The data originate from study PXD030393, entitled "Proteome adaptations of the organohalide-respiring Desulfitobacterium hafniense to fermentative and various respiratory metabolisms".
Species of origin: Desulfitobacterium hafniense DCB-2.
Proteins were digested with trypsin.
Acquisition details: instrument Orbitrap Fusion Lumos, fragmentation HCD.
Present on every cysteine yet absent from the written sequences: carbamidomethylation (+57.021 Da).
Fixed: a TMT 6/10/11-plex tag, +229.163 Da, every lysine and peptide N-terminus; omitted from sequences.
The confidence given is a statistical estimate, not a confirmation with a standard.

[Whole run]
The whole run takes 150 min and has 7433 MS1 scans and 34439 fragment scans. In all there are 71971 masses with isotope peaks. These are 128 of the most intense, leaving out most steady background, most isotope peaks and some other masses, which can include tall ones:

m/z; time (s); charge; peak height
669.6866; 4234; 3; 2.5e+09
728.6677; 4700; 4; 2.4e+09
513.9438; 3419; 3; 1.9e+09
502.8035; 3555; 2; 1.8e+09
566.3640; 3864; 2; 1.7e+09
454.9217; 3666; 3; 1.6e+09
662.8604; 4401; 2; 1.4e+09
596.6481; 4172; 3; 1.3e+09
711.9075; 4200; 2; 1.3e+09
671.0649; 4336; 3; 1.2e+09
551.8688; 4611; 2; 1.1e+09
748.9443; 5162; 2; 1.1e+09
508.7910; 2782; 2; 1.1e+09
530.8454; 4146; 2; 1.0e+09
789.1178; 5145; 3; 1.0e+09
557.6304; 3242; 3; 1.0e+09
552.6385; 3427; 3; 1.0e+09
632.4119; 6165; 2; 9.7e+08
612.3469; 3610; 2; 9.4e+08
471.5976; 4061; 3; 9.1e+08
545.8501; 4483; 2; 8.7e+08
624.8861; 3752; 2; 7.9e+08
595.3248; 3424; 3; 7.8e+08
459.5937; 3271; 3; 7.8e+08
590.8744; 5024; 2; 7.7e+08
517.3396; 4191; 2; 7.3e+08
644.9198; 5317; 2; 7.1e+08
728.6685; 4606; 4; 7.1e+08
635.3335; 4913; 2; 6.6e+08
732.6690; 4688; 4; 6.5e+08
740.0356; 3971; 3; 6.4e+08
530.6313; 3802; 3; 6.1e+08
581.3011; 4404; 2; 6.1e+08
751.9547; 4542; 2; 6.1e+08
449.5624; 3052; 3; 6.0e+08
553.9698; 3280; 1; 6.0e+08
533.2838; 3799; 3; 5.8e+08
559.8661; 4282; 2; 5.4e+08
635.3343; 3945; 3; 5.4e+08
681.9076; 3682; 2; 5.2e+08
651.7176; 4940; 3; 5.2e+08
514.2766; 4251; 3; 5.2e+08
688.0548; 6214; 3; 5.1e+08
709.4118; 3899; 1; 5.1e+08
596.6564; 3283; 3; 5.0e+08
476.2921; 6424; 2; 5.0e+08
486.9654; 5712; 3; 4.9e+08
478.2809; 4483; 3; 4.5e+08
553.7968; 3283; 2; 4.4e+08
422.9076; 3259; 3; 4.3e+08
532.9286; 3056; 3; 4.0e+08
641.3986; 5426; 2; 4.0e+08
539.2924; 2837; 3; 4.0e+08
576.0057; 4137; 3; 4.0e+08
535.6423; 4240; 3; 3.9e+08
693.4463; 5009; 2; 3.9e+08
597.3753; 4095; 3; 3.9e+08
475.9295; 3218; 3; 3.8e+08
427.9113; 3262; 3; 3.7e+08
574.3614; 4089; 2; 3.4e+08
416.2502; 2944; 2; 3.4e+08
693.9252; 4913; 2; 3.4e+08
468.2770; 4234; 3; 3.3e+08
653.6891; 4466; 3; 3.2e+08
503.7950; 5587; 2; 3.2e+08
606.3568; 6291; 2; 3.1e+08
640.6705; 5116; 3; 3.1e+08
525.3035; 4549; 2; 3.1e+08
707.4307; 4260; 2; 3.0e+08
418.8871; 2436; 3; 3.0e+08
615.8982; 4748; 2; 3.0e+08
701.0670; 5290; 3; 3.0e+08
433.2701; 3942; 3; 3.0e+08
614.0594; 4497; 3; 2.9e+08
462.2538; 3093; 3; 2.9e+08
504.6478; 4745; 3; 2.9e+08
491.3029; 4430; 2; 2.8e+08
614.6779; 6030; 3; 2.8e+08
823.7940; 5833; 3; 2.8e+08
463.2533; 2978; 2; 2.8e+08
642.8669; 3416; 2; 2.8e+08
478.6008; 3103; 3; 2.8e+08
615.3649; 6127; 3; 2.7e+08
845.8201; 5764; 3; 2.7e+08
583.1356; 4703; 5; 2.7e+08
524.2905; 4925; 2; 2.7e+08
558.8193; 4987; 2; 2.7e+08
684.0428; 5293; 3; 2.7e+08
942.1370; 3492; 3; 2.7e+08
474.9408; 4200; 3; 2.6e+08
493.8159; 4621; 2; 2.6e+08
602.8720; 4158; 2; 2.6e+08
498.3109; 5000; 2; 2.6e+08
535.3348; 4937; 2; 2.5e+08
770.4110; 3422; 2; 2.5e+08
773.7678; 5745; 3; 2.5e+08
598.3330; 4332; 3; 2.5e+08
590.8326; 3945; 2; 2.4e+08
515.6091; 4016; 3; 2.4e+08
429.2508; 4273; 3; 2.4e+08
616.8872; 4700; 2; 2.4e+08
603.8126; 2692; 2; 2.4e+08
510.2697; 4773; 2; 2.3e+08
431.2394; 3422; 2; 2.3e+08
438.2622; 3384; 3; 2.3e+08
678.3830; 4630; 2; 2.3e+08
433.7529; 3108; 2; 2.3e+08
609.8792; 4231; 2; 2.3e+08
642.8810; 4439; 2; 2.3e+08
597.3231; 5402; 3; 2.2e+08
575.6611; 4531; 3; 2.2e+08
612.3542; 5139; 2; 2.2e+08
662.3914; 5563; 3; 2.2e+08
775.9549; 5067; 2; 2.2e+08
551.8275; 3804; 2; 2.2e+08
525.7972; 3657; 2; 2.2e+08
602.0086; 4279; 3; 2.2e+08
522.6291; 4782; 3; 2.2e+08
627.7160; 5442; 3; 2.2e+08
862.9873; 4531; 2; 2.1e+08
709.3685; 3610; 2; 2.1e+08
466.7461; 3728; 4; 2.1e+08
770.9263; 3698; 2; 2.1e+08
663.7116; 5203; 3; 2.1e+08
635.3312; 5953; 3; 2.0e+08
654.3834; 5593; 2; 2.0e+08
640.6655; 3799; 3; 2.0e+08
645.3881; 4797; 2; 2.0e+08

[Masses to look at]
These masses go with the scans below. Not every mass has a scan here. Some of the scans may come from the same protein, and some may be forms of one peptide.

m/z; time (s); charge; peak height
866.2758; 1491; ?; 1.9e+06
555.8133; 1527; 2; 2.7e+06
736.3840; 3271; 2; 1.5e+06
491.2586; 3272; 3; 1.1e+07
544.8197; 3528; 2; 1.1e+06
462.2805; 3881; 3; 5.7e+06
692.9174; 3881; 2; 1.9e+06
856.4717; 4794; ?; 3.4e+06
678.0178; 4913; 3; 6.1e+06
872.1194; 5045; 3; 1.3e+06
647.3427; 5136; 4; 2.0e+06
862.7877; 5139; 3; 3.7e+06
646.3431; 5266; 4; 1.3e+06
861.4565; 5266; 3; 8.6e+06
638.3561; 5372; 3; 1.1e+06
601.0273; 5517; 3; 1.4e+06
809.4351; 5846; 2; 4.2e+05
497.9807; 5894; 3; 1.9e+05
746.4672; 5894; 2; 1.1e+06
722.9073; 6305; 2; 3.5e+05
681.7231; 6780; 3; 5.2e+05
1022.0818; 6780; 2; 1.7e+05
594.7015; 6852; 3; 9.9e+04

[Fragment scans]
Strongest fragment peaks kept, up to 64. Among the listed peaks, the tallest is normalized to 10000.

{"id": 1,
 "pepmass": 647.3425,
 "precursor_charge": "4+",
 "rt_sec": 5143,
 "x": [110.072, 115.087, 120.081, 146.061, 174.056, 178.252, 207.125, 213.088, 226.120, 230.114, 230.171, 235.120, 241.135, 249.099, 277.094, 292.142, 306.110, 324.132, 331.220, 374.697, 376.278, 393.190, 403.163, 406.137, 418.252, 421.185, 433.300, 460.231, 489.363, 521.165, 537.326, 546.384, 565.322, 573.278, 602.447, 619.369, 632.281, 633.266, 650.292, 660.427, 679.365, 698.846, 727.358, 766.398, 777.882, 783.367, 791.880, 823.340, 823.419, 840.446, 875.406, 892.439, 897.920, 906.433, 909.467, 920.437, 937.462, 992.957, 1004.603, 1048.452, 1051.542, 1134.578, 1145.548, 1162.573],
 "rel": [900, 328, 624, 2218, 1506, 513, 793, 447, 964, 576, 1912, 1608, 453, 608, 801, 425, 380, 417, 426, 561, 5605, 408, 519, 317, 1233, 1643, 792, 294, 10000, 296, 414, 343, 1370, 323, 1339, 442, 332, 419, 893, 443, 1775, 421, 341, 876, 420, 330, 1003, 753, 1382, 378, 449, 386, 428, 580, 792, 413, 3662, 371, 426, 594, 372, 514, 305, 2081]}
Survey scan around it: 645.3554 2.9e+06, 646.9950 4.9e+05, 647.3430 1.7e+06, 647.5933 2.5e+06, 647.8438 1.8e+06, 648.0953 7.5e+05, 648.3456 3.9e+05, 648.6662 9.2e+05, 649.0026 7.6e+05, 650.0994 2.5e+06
Peptide call: TSFNSGNPQPHGEPDW[Trp->Kynurenin]IIK - 90%
Protein: Oligoendopeptidase, M3 family (Dhaf_2943, B8FYP3)
Ions assigned: y1 = 376.278 | y2 = 489.363 | y3 = 602.447 | y6 = 1004.603 | b1 = 331.220 | b2 = 418.252 | b3 = 565.322 | b4 = 679.365 | b5 = 766.398 | b6 = 823.419 | b7 = 937.462 | b9 = 1162.573 | b11(2+) = 698.846 | b12(2+) = 727.358 | b13(2+) = 791.880 | b15(2+) = 897.920 | b16(2+) = 992.957 | b7-NH3 = 920.437 | b9-NH3 = 1145.548 | b13-NH3(2+) = 783.367 | a3 = 537.326 | a7 = 909.467 | a9 = 1134.578 | int PH-CO = 207.125 | int PD = 213.088 | int PQ = 226.120 | int PH = 235.120 | int PHG = 292.142 | int DW[Trp->Kynurenin] = 306.110 | int HGE = 324.132 | int PDW[Trp->Kynurenin] = 403.163 | int PHGE = 421.185 | int PQPH = 460.231 | int PHGEPD = 633.266 | immonium H = 110.072 | immonium F = 120.081 | cleaved tag = 230.171

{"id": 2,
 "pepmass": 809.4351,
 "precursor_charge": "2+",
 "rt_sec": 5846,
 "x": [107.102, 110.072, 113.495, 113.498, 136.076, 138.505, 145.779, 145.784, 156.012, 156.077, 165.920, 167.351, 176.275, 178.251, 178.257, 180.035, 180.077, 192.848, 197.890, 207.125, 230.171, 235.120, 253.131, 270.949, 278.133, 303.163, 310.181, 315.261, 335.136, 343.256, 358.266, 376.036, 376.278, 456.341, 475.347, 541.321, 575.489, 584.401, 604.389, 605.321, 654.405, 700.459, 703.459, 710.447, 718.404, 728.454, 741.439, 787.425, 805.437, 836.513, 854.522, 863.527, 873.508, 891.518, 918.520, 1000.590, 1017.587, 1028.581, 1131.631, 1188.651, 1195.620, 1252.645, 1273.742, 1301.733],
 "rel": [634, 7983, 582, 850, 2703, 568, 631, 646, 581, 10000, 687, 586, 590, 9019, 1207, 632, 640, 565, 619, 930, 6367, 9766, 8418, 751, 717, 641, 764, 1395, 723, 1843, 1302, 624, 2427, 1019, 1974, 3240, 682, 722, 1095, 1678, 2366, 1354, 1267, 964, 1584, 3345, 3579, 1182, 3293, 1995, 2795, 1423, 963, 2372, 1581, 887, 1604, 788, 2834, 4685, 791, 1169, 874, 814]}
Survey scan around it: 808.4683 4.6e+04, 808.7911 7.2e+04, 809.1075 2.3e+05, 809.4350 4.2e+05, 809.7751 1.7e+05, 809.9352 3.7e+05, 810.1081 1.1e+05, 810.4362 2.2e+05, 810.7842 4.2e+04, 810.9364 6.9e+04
Peptide call: M[Oxidation]VELSLYNGIPH - 99%
Protein: Cell divisionFtsK/SpoIIIE (Dhaf_2954, B8FYQ4)
Ions assigned: y1 = 156.077 | y2 = 253.131 | b3 = 605.321 | b4 = 718.404 | b5 = 805.437 | b6 = 918.520 | b8 = 1195.620 | b9 = 1252.645 | y2-H2O = 235.120 | b3-CH4SO = 541.321 | b4-CH4SO = 654.405 | b5-CH4SO = 741.439 | b5-H2O = 787.425 | b6-CH4SO = 854.522 | b7-CH4SO = 1017.587 | b8-CH4SO = 1131.631 | b9-CH4SO = 1188.651 | b10-CH4SO = 1301.733 | int YNG = 335.136 | immonium H = 110.072 | immonium Y = 136.076 | cleaved tag = 230.171

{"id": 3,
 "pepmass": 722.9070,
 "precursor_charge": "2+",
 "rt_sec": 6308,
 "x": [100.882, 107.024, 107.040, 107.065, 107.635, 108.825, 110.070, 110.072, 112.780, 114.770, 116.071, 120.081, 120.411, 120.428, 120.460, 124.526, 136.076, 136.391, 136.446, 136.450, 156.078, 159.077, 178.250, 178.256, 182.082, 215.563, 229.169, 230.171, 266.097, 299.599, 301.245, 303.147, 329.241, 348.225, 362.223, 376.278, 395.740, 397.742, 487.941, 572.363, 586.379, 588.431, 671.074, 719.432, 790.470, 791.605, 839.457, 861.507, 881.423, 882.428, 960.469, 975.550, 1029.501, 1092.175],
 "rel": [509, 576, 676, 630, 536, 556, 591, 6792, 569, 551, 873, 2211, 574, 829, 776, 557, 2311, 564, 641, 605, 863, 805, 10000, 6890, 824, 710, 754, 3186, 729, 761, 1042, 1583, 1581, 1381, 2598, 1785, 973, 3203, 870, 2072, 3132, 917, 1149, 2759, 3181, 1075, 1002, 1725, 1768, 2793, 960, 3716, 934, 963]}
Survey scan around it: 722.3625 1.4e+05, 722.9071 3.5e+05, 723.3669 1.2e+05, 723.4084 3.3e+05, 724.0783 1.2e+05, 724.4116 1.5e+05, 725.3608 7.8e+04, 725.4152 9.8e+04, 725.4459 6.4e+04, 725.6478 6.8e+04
Peptide call: no confident match

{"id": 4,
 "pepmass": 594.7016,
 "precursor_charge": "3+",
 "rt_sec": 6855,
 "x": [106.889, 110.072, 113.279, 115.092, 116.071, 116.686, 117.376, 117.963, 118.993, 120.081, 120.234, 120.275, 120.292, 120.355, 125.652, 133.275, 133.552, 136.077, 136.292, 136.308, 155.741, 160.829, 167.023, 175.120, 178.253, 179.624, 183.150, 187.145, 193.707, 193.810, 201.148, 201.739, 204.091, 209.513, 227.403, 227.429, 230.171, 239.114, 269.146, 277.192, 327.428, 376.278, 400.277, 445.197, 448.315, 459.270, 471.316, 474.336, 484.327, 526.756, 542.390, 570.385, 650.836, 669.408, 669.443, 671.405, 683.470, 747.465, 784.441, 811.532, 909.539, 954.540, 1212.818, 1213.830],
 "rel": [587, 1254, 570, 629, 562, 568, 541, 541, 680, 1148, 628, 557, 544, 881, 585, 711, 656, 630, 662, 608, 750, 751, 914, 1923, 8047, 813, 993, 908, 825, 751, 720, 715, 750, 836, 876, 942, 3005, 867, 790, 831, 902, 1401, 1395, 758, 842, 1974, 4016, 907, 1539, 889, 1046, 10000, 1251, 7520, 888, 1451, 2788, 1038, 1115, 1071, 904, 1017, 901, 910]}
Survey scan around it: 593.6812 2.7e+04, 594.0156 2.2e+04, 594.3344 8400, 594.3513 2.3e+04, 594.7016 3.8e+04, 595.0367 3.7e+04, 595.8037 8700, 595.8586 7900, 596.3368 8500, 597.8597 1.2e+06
Peptide call: none found

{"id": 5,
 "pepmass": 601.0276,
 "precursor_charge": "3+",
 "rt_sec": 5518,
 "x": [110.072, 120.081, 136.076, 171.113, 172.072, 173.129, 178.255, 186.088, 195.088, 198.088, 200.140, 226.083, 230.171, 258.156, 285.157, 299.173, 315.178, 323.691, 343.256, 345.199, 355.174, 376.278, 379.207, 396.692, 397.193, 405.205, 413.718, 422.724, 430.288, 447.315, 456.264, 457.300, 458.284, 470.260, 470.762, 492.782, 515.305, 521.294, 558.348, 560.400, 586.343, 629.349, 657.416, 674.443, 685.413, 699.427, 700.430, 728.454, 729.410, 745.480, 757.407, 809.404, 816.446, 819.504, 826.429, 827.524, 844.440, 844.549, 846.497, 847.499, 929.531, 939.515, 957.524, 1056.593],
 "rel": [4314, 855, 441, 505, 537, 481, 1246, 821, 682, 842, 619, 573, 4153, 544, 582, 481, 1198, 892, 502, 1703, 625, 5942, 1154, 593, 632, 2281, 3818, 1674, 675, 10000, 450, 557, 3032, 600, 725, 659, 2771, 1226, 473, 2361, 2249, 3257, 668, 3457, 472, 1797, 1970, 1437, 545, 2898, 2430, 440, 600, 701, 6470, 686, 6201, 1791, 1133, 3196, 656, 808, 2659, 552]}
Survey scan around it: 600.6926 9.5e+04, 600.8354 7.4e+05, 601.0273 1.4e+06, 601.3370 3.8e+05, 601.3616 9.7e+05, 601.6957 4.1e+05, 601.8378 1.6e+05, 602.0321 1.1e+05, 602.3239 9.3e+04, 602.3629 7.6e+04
Peptide call: DIGNQSIVANLAK - 99%
Protein: Cell divisionFtsK/SpoIIIE (Dhaf_2954, B8FYQ4)
Ions assigned: y1 = 376.278 | y2 = 447.315 | y3 = 560.400 | y4 = 674.443 | y5 = 745.480 | y6 = 844.549 | b1 = 345.199 | b2 = 458.284 | b3 = 515.305 | b4 = 629.349 | b5 = 757.407 | b6 = 844.440 | b7 = 957.524 | b8 = 1056.593 | y4-NH3 = 657.416 | y5-NH3 = 728.454 | y6-NH3 = 827.524 | b6-H2O = 826.429 | b7-H2O = 939.515 | a2 = 430.288 | a5 = 729.410 | a6 = 816.446 | a7 = 929.531 | int IG = 171.113 | int GN = 172.072 | int AN = 186.088 | int IGN = 285.157 | int ANL = 299.173 | cleaved tag = 230.171

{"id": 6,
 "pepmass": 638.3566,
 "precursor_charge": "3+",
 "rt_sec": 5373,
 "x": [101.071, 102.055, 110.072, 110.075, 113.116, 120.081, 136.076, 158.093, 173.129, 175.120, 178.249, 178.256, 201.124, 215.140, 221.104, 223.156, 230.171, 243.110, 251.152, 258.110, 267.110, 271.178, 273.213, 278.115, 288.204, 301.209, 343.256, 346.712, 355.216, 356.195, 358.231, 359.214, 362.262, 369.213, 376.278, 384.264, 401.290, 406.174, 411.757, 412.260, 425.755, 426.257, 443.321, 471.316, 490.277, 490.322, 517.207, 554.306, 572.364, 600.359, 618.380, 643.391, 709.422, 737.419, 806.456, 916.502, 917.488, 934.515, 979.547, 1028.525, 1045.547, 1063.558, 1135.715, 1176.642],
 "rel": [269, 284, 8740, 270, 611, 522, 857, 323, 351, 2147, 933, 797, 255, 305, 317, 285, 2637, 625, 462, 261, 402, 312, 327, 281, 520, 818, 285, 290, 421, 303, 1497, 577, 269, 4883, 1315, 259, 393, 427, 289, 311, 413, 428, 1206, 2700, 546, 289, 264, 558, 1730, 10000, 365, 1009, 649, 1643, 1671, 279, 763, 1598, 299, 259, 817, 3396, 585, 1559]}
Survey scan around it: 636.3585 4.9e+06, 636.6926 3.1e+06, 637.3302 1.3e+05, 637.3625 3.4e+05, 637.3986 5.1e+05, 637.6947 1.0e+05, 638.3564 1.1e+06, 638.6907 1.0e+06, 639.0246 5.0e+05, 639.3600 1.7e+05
Peptide call: AGLEHLEQYNQLLR - 99%
Protein: GCN5-related N-acetyltransferase (Dhaf_0931, B8FYA7)
Ions assigned: y1 = 175.120 | y2 = 288.204 | y3 = 401.290 | y5 = 643.391 | y6 = 806.456 | y7 = 934.515 | y8 = 1063.558 | y9 = 1176.642 | b1 = 301.209 | b2 = 358.231 | b3 = 471.316 | b4 = 600.359 | b5 = 737.419 | b5(2+) = 369.213 | b6(2+) = 425.755 | b7 = 979.547 | b7(2+) = 490.277 | b8(2+) = 554.306 | y1-NH3 = 158.093 | y2-NH3 = 271.178 | y3-NH3 = 384.264 | y7-NH3 = 917.488 | y8-H2O = 1045.547 | a1 = 273.213 | a3 = 443.321 | a4 = 572.364 | a5 = 709.422 | int HL-CO = 223.156 | int NQ = 243.110 | int HL = 251.152 | int EQ = 258.110 | int EH = 267.110 | int YN = 278.115 | int NQL = 356.195 | int QYN = 406.174 | immonium Q = 101.071 | immonium E = 102.055 | immonium H = 110.072 | immonium Y = 136.076 | cleaved tag = 230.171 | b6(2+) 13C = 426.257

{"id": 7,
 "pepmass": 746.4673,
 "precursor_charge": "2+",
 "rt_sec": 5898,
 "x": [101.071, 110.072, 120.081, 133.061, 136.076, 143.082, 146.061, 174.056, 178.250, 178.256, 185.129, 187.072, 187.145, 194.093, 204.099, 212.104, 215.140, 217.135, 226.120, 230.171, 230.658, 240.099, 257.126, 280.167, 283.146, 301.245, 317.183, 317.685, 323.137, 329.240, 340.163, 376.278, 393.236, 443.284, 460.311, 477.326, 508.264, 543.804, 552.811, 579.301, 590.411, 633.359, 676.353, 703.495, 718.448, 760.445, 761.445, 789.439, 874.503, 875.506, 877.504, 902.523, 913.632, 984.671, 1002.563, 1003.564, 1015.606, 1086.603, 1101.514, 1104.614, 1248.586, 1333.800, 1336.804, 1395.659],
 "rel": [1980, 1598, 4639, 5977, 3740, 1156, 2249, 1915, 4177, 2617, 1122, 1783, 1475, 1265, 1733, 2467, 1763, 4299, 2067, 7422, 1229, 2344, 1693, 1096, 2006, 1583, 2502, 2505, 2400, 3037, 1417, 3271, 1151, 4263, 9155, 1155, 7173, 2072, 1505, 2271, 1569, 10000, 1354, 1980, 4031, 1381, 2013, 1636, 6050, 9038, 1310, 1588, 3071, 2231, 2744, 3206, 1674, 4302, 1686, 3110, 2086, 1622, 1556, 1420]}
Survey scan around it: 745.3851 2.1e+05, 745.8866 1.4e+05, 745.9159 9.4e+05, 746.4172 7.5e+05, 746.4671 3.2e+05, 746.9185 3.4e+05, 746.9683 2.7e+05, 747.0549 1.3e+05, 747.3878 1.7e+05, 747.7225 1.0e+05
Peptide call: YDAPILLTK - 99%
Protein: Ig domain protein group 2 domain protein (Dhaf_1849, B8FQK0)
Ions assigned: y1 = 376.278 | y2 = 477.326 | y3 = 590.411 | y4 = 703.495 | y6 = 913.632 | y7 = 984.671 | b1 = 393.236 | b2 = 508.264 | b3 = 579.301 | b4 = 676.353 | b5 = 789.439 | b6 = 902.523 | b7 = 1015.606 | a5 = 761.445 | immonium Y = 136.076 | cleaved tag = 230.171

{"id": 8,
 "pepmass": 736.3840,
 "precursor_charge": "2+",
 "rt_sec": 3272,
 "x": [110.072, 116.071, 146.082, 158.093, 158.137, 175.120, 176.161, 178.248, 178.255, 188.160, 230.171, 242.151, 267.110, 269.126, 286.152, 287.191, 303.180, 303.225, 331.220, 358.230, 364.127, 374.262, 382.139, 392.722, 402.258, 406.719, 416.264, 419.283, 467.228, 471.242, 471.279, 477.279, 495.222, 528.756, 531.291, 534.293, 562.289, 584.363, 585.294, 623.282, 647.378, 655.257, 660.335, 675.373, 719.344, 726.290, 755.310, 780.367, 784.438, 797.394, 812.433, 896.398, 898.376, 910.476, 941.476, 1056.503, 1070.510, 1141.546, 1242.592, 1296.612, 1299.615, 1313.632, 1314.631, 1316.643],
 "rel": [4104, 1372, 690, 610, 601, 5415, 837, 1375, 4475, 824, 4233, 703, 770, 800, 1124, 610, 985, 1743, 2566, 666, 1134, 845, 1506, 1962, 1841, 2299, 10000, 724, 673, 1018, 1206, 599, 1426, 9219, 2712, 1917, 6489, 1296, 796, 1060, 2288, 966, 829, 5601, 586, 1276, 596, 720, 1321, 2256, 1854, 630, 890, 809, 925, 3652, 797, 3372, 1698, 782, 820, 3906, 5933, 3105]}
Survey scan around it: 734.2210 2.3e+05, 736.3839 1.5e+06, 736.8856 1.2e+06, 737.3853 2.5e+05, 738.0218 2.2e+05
Peptide call: TACIHEDIQR - 99%
Protein: ABC transporter related (Dhaf_2849, B8FXF3)
Ions assigned: y1 = 175.120 | y2 = 303.180 | y3 = 416.264 | y4 = 531.291 | y5 = 660.335 | y6 = 797.394 | y7 = 910.476 | y8 = 1070.510 | y9 = 1141.546 | b1 = 331.220 | b2 = 402.258 | b3 = 562.289 | b4 = 675.373 | b5 = 812.433 | b5(2+) = 406.719 | b6 = 941.476 | b6(2+) = 471.242 | b7 = 1056.503 | b7(2+) = 528.756 | b8(2+) = 585.294 | y1-NH3 = 158.093 | y2-NH3 = 286.152 | y6-NH3 = 780.367 | a1 = 303.225 | a2 = 374.262 | a3 = 534.293 | a4 = 647.378 | a5 = 784.438 | int IQ = 242.151 | int HE = 267.110 | int HED-H2O = 364.127 | int HED = 382.139 | int IHED = 495.222 | immonium H = 110.072 | cleaved tag = 230.171

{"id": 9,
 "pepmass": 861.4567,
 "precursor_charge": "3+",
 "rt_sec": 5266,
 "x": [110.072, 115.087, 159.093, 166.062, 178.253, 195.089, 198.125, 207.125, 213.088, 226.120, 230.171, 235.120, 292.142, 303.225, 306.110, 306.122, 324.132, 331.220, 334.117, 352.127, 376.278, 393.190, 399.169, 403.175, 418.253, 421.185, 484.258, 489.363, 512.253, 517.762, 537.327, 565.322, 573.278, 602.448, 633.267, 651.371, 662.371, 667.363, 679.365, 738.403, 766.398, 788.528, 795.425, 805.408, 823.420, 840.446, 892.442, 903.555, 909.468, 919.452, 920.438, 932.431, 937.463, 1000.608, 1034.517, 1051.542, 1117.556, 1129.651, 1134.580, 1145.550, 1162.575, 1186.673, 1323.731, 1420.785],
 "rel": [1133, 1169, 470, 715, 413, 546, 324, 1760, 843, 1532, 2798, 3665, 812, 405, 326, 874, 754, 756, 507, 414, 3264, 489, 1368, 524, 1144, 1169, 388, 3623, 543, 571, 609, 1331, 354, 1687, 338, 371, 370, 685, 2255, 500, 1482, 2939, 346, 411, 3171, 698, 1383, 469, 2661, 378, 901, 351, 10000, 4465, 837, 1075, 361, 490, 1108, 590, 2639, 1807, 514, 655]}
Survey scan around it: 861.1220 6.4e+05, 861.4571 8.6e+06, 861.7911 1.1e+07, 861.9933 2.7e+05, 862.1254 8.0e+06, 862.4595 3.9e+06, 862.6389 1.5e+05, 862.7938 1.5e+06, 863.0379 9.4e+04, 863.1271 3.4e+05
Against scan 1, the neutral mass is about 3.99 Da lighter. Recurring here: scan 1's b4, b5, b6, b7, b9, y1, y2 and y3. Shifted by that mass: scan 1's y6 to 1000.608.
Peptide call: TSFNSGNPQPHGEPDWIIK - 99%
Protein: Oligoendopeptidase, M3 family (Dhaf_2943, B8FYP3)
Ions assigned: y1 = 376.278 | y2 = 489.363 | y3 = 602.448 | y4 = 788.528 | y5 = 903.555 | y6 = 1000.608 | y7 = 1129.651 | y8 = 1186.673 | y9 = 1323.731 | y9(2+) = 662.371 | y10 = 1420.785 | b1 = 331.220 | b2 = 418.253 | b3 = 565.322 | b4 = 679.365 | b5 = 766.398 | b6 = 823.420 | b7 = 937.463 | b8 = 1034.517 | b9 = 1162.575 | b6-H2O = 805.408 | b7-H2O = 919.452 | b7-NH3 = 920.438 | b9-NH3 = 1145.550 | a1 = 303.225 | a3 = 537.327 | a4 = 651.371 | a5 = 738.403 | a6 = 795.425 | a7 = 909.468 | a9 = 1134.580 | int HG = 195.089 | int PQ-CO = 198.125 | int PH-CO = 207.125 | int PD = 213.088 | int PQ = 226.120 | int PH = 235.120 | int PHG = 292.142 | int HGE-H2O = 306.122 | int HGE = 324.132 | int PDW = 399.169 | int PHGE = 421.185 | int PDWI = 512.253 | int PHGEPD = 633.267 | immonium H = 110.072 | immonium W = 159.093 | cleaved tag = 230.171

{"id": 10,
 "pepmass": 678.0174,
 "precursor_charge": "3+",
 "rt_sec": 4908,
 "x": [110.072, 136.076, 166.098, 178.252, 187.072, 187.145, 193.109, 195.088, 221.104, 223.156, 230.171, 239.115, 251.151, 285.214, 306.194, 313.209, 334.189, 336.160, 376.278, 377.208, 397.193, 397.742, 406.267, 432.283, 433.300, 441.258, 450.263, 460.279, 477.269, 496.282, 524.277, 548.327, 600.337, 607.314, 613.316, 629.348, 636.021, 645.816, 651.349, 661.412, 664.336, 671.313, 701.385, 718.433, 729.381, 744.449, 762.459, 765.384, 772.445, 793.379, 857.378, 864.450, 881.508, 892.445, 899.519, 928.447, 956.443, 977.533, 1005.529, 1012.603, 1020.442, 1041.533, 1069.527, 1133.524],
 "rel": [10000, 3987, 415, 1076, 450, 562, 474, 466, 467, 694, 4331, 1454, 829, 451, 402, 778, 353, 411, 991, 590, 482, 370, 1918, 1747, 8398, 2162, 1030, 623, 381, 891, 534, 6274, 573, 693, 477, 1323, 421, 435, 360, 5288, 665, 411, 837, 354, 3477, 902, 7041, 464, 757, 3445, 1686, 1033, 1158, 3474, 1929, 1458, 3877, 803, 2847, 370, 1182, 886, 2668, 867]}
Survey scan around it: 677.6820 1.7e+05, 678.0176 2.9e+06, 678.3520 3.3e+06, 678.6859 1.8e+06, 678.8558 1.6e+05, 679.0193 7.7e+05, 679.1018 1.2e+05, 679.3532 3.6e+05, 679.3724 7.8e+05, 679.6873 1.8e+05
Peptide call: M[Oxidation]FM[Oxidation]GEYLHTIDGK - 99%
Protein: Transcriptional regulator MraZ (mraZ, B8FT65)
Ions assigned: y1 = 376.278 | y2 = 433.300 | y3 = 548.327 | y4 = 661.412 | y5 = 762.459 | y6 = 899.519 | y6(2+) = 450.263 | y7 = 1012.603 | b1 = 377.208 | b2 = 524.277 | b3 = 671.313 | b5 = 857.378 | b6 = 1020.442 | b7 = 1133.524 | y5-H2O = 744.449 | y6-H2O = 881.508 | y6-H2O(2+) = 441.258 | b2-CH4SO = 460.279 | b3-CH4SO = 607.314 | b4-CH4SO = 664.336 | b5-CH4SO = 793.379 | b6-CH4SO = 956.443 | b7-CH4SO = 1069.527 | a2 = 496.282 | int GE = 187.072 | int HT-H2O = 221.104 | int LH-CO = 223.156 | int HT = 239.115 | int LH = 251.151 | immonium H = 110.072 | immonium Y = 136.076 | cleaved tag = 230.171

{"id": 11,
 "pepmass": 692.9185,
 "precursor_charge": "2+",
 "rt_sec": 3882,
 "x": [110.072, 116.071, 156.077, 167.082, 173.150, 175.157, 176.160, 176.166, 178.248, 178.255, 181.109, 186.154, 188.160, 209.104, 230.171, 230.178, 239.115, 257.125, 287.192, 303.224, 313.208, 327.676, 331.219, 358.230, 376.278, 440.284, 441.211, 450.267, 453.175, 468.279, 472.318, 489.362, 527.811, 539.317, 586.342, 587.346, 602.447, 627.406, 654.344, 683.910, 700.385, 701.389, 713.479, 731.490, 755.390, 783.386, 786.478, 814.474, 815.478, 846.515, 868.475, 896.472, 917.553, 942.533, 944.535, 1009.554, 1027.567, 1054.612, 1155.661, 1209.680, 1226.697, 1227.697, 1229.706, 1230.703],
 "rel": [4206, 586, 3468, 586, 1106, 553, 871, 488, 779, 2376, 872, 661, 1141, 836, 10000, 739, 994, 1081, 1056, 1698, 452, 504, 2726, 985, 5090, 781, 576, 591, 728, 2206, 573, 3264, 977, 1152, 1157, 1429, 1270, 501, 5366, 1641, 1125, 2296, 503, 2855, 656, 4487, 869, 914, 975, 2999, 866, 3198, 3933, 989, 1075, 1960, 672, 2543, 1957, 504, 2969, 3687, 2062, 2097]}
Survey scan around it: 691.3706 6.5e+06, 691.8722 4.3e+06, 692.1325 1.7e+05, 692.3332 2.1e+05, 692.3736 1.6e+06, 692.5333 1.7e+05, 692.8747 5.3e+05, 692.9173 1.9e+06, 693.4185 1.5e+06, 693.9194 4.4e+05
Peptide call: THADEILK - 99%
Protein: Transcriptional regulator, MerR family (Dhaf_2100, B8FRZ8)
Ions assigned: y1 = 376.278 | y2 = 489.362 | y3 = 602.447 | y4 = 731.490 | y5 = 846.515 | y6 = 917.553 | y7 = 1054.612 | y7(2+) = 527.811 | b1 = 331.219 | b2 = 468.279 | b3 = 539.317 | b4 = 654.344 | b4(2+) = 327.676 | b5 = 783.386 | b6 = 896.472 | b7 = 1009.554 | y4-H2O = 713.479 | b2-H2O = 450.267 | a1 = 303.224 | a2 = 440.284 | a5 = 755.390 | a6 = 868.475 | p-H2O(2+) = 683.910 | int HA-CO = 181.109 | int HA = 209.104 | int HADE = 453.175 | immonium H = 110.072 | cleaved tag = 230.171

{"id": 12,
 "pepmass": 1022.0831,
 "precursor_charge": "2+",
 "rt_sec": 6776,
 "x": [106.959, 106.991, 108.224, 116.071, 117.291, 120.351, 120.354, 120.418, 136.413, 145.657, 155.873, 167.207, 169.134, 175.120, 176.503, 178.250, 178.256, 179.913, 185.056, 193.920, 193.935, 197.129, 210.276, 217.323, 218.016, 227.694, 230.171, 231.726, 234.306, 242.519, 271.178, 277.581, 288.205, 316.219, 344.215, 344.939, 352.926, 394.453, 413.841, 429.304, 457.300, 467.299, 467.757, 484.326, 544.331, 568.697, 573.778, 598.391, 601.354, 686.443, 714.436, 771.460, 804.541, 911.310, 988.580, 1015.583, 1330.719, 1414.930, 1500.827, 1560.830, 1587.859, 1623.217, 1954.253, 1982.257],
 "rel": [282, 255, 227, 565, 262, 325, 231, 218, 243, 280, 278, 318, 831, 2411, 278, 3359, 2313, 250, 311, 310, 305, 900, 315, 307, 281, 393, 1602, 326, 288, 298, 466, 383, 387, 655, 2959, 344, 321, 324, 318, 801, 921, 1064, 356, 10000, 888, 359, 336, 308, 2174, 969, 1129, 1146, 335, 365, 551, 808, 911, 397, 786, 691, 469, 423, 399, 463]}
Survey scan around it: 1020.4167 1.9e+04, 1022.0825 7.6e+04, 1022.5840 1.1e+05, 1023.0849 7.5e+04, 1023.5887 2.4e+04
Peptide call: NLSGLGPFLQSTDPVLR - 99%
Protein: Oligoendopeptidase, M3 family (Dhaf_2943, B8FYP3)
Ions assigned: y1 = 175.120 | y2 = 288.205 | y4 = 484.326 | b1 = 344.215 | b2 = 457.300 | b3 = 544.331 | b4 = 601.354 | b5 = 714.436 | b6 = 771.460 | b8 = 1015.583 | y2-NH3 = 271.178 | y4-NH3 = 467.299 | a1 = 316.219 | a2 = 429.304 | a5 = 686.443 | int PV-CO = 169.134 | int PV = 197.129 | cleaved tag = 230.171

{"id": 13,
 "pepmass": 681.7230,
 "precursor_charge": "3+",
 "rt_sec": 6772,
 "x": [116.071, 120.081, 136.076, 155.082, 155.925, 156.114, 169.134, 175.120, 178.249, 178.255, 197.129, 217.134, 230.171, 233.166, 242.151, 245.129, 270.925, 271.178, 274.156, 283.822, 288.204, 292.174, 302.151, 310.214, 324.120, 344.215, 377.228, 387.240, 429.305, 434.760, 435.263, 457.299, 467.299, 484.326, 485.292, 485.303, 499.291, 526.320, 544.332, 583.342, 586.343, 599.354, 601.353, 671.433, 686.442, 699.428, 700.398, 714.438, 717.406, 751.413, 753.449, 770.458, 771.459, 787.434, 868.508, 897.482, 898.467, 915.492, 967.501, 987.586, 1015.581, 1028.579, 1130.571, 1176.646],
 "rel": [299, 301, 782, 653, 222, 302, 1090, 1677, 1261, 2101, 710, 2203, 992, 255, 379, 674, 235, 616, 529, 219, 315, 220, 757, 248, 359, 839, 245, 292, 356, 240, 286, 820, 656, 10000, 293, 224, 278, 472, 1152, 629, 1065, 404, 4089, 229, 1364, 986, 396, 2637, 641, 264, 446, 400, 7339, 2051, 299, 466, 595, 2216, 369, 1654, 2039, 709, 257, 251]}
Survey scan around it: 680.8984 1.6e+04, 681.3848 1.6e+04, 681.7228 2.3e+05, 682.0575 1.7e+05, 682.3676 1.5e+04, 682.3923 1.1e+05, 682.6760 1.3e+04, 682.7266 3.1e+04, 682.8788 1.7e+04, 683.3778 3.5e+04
Same neutral mass as scan 12, in a different charge state and at about the same time. The peaks in common include scan 12's b3, b4, b5, b6, b8, y1, y2 and y4.
Peptide call: NLSGLGPFLQSTDPVLR - 99%
Protein: Oligoendopeptidase, M3 family (Dhaf_2943, B8FYP3)
Ions assigned: y1 = 175.120 | y2 = 288.204 | y4 = 484.326 | y5 = 599.354 | y6 = 700.398 | y7 = 787.434 | y8 = 915.492 | y9 = 1028.579 | b1 = 344.215 | b2 = 457.299 | b3 = 544.332 | b4 = 601.353 | b5 = 714.438 | b6 = 771.459 | b7 = 868.508 | b8 = 1015.581 | y2-NH3 = 271.178 | y4-NH3 = 467.299 | y8-H2O = 897.482 | y8-NH3 = 898.467 | b3-H2O = 526.320 | b4-H2O = 583.342 | b6-H2O = 753.449 | a2 = 429.305 | a5 = 686.442 | a8 = 987.586 | int GP = 155.082 | int PV-CO = 169.134 | int PV = 197.129 | int PF-CO = 217.134 | int LQ = 242.151 | int PF = 245.129 | int GPF = 302.151 | int PVL = 310.214 | immonium F = 120.081 | cleaved tag = 230.171

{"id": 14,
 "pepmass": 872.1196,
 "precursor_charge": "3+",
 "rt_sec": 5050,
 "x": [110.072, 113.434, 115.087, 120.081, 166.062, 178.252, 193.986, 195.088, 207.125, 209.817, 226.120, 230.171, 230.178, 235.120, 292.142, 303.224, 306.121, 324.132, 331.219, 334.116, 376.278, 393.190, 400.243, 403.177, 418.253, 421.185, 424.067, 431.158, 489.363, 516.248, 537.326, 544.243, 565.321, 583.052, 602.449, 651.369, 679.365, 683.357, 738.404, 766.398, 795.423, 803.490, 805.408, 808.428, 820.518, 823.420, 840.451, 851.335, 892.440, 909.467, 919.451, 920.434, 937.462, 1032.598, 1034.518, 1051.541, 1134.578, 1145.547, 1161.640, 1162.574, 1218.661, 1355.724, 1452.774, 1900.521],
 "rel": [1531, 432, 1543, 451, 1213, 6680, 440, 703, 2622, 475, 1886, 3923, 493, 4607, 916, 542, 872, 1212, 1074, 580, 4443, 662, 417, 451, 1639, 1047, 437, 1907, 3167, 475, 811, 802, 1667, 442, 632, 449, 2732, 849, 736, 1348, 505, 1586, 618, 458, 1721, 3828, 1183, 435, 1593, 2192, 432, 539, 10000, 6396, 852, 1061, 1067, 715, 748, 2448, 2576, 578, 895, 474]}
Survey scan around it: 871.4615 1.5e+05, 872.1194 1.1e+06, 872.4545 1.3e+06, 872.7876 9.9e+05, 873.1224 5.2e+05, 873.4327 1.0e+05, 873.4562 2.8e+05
Against scan 9, the neutral mass is about 31.99 Da heavier. Shared peaks include scan 9's b5, b6, b7, b8, b9, y1, y2 and y3. Shifted by that mass: scan 9's y4 to 820.518, y6 to 1032.598, y7 to 1161.640, y8 to 1218.661, y9 to 1355.724.
Peptide call: TSFNSGNPQPHGEPDW[Dioxidation]IIK - 90%
Protein: Oligoendopeptidase, M3 family (Dhaf_2943, B8FYP3)
Ions assigned: y1 = 376.278 | y2 = 489.363 | y3 = 602.449 | y4 = 820.518 | y6 = 1032.598 | y7 = 1161.640 | y8 = 1218.661 | y9 = 1355.724 | y10 = 1452.774 | b1 = 331.219 | b2 = 418.253 | b3 = 565.321 | b4 = 679.365 | b5 = 766.398 | b6 = 823.420 | b7 = 937.462 | b8 = 1034.518 | b9 = 1162.574 | y4-NH3 = 803.490 | b2-H2O = 400.243 | b6-H2O = 805.408 | b7-H2O = 919.451 | b7-NH3 = 920.434 | b9-NH3 = 1145.547 | a1 = 303.224 | a3 = 537.326 | a4 = 651.369 | a5 = 738.404 | a6 = 795.423 | a7 = 909.467 | a9 = 1134.578 | int HG = 195.088 | int PH-CO = 207.125 | int PQ = 226.120 | int PH = 235.120 | int PHG = 292.142 | int HGE-H2O = 306.121 | int HGE = 324.132 | int PHGE = 421.185 | int PDW[Dioxidation] = 431.158 | int PDW[Dioxidation]I = 544.243 | immonium H = 110.072 | immonium F = 120.081 | cleaved tag = 230.171

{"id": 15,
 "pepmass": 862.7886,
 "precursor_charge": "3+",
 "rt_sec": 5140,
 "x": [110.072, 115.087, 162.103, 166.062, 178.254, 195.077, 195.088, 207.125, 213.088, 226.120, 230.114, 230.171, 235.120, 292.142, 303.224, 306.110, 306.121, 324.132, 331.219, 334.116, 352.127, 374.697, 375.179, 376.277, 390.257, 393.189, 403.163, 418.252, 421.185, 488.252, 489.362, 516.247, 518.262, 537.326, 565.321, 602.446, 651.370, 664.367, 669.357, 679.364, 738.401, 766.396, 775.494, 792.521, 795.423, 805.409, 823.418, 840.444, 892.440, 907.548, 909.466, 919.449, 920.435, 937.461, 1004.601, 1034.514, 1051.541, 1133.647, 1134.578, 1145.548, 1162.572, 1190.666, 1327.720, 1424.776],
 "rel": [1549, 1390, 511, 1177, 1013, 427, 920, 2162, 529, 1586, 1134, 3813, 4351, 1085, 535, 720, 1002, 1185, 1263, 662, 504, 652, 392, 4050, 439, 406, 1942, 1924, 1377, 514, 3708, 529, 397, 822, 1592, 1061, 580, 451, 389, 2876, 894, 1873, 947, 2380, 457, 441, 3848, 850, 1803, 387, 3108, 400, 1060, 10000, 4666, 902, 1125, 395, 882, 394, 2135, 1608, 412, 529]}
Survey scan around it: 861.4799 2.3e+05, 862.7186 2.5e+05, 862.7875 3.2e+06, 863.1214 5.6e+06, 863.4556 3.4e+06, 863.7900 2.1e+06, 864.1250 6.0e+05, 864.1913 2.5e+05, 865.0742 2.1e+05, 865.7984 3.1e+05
The same neutral mass as scan 1, in a different charge state and at about the same time. Recurring here: scan 1's b5, b6, b7, b9, y1, y2, y3 and y6.
Peptide call: TSFNSGNPQPHGEPDW[Trp->Kynurenin]IIK - 90%
Protein: Oligoendopeptidase, M3 family (Dhaf_2943, B8FYP3)
Ions assigned: y1 = 376.277 | y2 = 489.362 | y3 = 602.446 | y4 = 792.521 | y5 = 907.548 | y6 = 1004.601 | y7 = 1133.647 | y8 = 1190.666 | y9 = 1327.720 | y9(2+) = 664.367 | y10 = 1424.776 | b1 = 331.219 | b2 = 418.252 | b3 = 565.321 | b4 = 679.364 | b5 = 766.396 | b6 = 823.418 | b7 = 937.461 | b8 = 1034.514 | b9 = 1162.572 | y4-NH3 = 775.494 | b6-H2O = 805.409 | b7-H2O = 919.449 | b7-NH3 = 920.435 | b9-NH3 = 1145.548 | a1 = 303.224 | a2 = 390.257 | a3 = 537.326 | a4 = 651.370 | a5 = 738.401 | a6 = 795.423 | a7 = 909.466 | a9 = 1134.578 | int HG = 195.088 | int PH-CO = 207.125 | int PD = 213.088 | int PQ = 226.120 | int PH = 235.120 | int PHG = 292.142 | int DW[Trp->Kynurenin] = 306.110 | int HGE-H2O = 306.121 | int HGE = 324.132 | int PDW[Trp->Kynurenin] = 403.163 | int PHGE = 421.185 | int PDW[Trp->Kynurenin]I = 516.247 | immonium H = 110.072 | cleaved tag = 230.171

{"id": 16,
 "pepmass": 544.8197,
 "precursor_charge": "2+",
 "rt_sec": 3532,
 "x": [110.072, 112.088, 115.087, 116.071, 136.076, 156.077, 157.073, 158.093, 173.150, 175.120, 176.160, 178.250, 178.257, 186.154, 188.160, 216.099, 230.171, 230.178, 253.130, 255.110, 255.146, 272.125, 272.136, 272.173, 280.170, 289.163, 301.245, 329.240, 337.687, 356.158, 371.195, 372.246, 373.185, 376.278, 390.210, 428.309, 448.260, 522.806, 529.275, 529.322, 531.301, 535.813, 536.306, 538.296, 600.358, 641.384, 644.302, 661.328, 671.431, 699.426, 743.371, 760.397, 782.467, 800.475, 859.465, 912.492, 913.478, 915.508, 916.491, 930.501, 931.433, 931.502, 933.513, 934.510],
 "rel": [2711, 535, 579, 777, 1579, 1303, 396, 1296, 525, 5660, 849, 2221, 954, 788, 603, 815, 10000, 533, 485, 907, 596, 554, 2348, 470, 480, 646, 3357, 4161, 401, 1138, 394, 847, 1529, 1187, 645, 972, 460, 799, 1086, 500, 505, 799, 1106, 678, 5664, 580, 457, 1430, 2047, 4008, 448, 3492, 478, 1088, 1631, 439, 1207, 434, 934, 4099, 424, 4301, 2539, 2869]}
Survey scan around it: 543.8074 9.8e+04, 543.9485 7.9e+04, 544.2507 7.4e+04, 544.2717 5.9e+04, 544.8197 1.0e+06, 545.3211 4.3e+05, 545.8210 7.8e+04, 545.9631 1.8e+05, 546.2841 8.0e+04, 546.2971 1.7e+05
Peptide call: VVDGVTNR - 99%
Protein: ABC transporter related (Dhaf_2849, B8FXF3)
Ions assigned: y1 = 175.120 | y2 = 289.163 | y3 = 390.210 | y6 = 661.328 | y7 = 760.397 | b1 = 329.240 | b2 = 428.309 | b4 = 600.358 | b5 = 699.426 | b6 = 800.475 | y1-NH3 = 158.093 | y2-NH3 = 272.136 | y3-NH3 = 373.185 | y5-NH3 = 529.275 | y6-NH3 = 644.302 | y7-NH3 = 743.371 | b6-H2O = 782.467 | a1 = 301.245 | a5 = 671.431 | p-H2O(2+) = 535.813 | p-NH3(2+) = 536.306 | int TN = 216.099 | int VDG = 272.125 | int VDGV = 371.195 | immonium R-NH3 = 112.088 | cleaved tag = 230.171

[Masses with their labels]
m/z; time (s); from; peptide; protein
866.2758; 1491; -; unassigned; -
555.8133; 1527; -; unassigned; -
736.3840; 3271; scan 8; TACIHEDIQR; ABC transporter related (B8FXF3)
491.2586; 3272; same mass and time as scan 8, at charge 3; TACIHEDIQR; ABC transporter related (B8FXF3)
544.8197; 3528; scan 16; VVDGVTNR; ABC transporter related (B8FXF3)
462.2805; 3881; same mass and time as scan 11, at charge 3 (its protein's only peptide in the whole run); THADEILK; Transcriptional regulator, MerR family (B8FRZ8) (rests on one peptide)
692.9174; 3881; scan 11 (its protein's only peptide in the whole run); THADEILK; Transcriptional regulator, MerR family (B8FRZ8) (rests on one peptide)
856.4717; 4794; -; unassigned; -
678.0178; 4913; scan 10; M[Oxidation]FM[Oxidation]GEYLHTIDGK; mraZ
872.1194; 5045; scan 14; TSFNSGNPQPHGEPDW[Dioxidation]IIK; Oligoendopeptidase, M3 family (B8FYP3)
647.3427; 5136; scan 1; TSFNSGNPQPHGEPDW[Trp->Kynurenin]IIK; Oligoendopeptidase, M3 family (B8FYP3)
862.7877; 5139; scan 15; TSFNSGNPQPHGEPDW[Trp->Kynurenin]IIK; Oligoendopeptidase, M3 family (B8FYP3)
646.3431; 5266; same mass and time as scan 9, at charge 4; TSFNSGNPQPHGEPDWIIK; Oligoendopeptidase, M3 family (B8FYP3)
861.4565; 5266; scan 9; TSFNSGNPQPHGEPDWIIK; Oligoendopeptidase, M3 family (B8FYP3)
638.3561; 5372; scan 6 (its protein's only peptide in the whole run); AGLEHLEQYNQLLR; GCN5-related N-acetyltransferase (B8FYA7) (rests on one peptide)
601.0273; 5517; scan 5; DIGNQSIVANLAK; Cell divisionFtsK/SpoIIIE (B8FYQ4)
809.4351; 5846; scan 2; M[Oxidation]VELSLYNGIPH; Cell divisionFtsK/SpoIIIE (B8FYQ4)
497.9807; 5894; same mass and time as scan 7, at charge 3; YDAPILLTK; Ig domain protein group 2 domain protein (B8FQK0)
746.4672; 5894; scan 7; YDAPILLTK; Ig domain protein group 2 domain protein (B8FQK0)
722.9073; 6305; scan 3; unassigned; -
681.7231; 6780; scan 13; NLSGLGPFLQSTDPVLR; Oligoendopeptidase, M3 family (B8FYP3)
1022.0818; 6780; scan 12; NLSGLGPFLQSTDPVLR; Oligoendopeptidase, M3 family (B8FYP3)
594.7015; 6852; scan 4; unassigned; -

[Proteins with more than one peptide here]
- Scans 1, 9, 12, 13, 14 and 15: 2 peptides of Oligoendopeptidase, M3 family (Dhaf_2943, B8FYP3). These scans cover residues 158-174 and 271-289 of its 564 residues.
- Scans 2 and 5: 2 peptides of Cell divisionFtsK/SpoIIIE (Dhaf_2954, B8FYQ4). These scans cover residues 525-537 and 580-591 of its 874 residues.
- Scans 8 and 16: 2 peptides of ABC transporter related (Dhaf_2849, B8FXF3). These scans cover residues 42-49 and 459-468 of its 595 residues.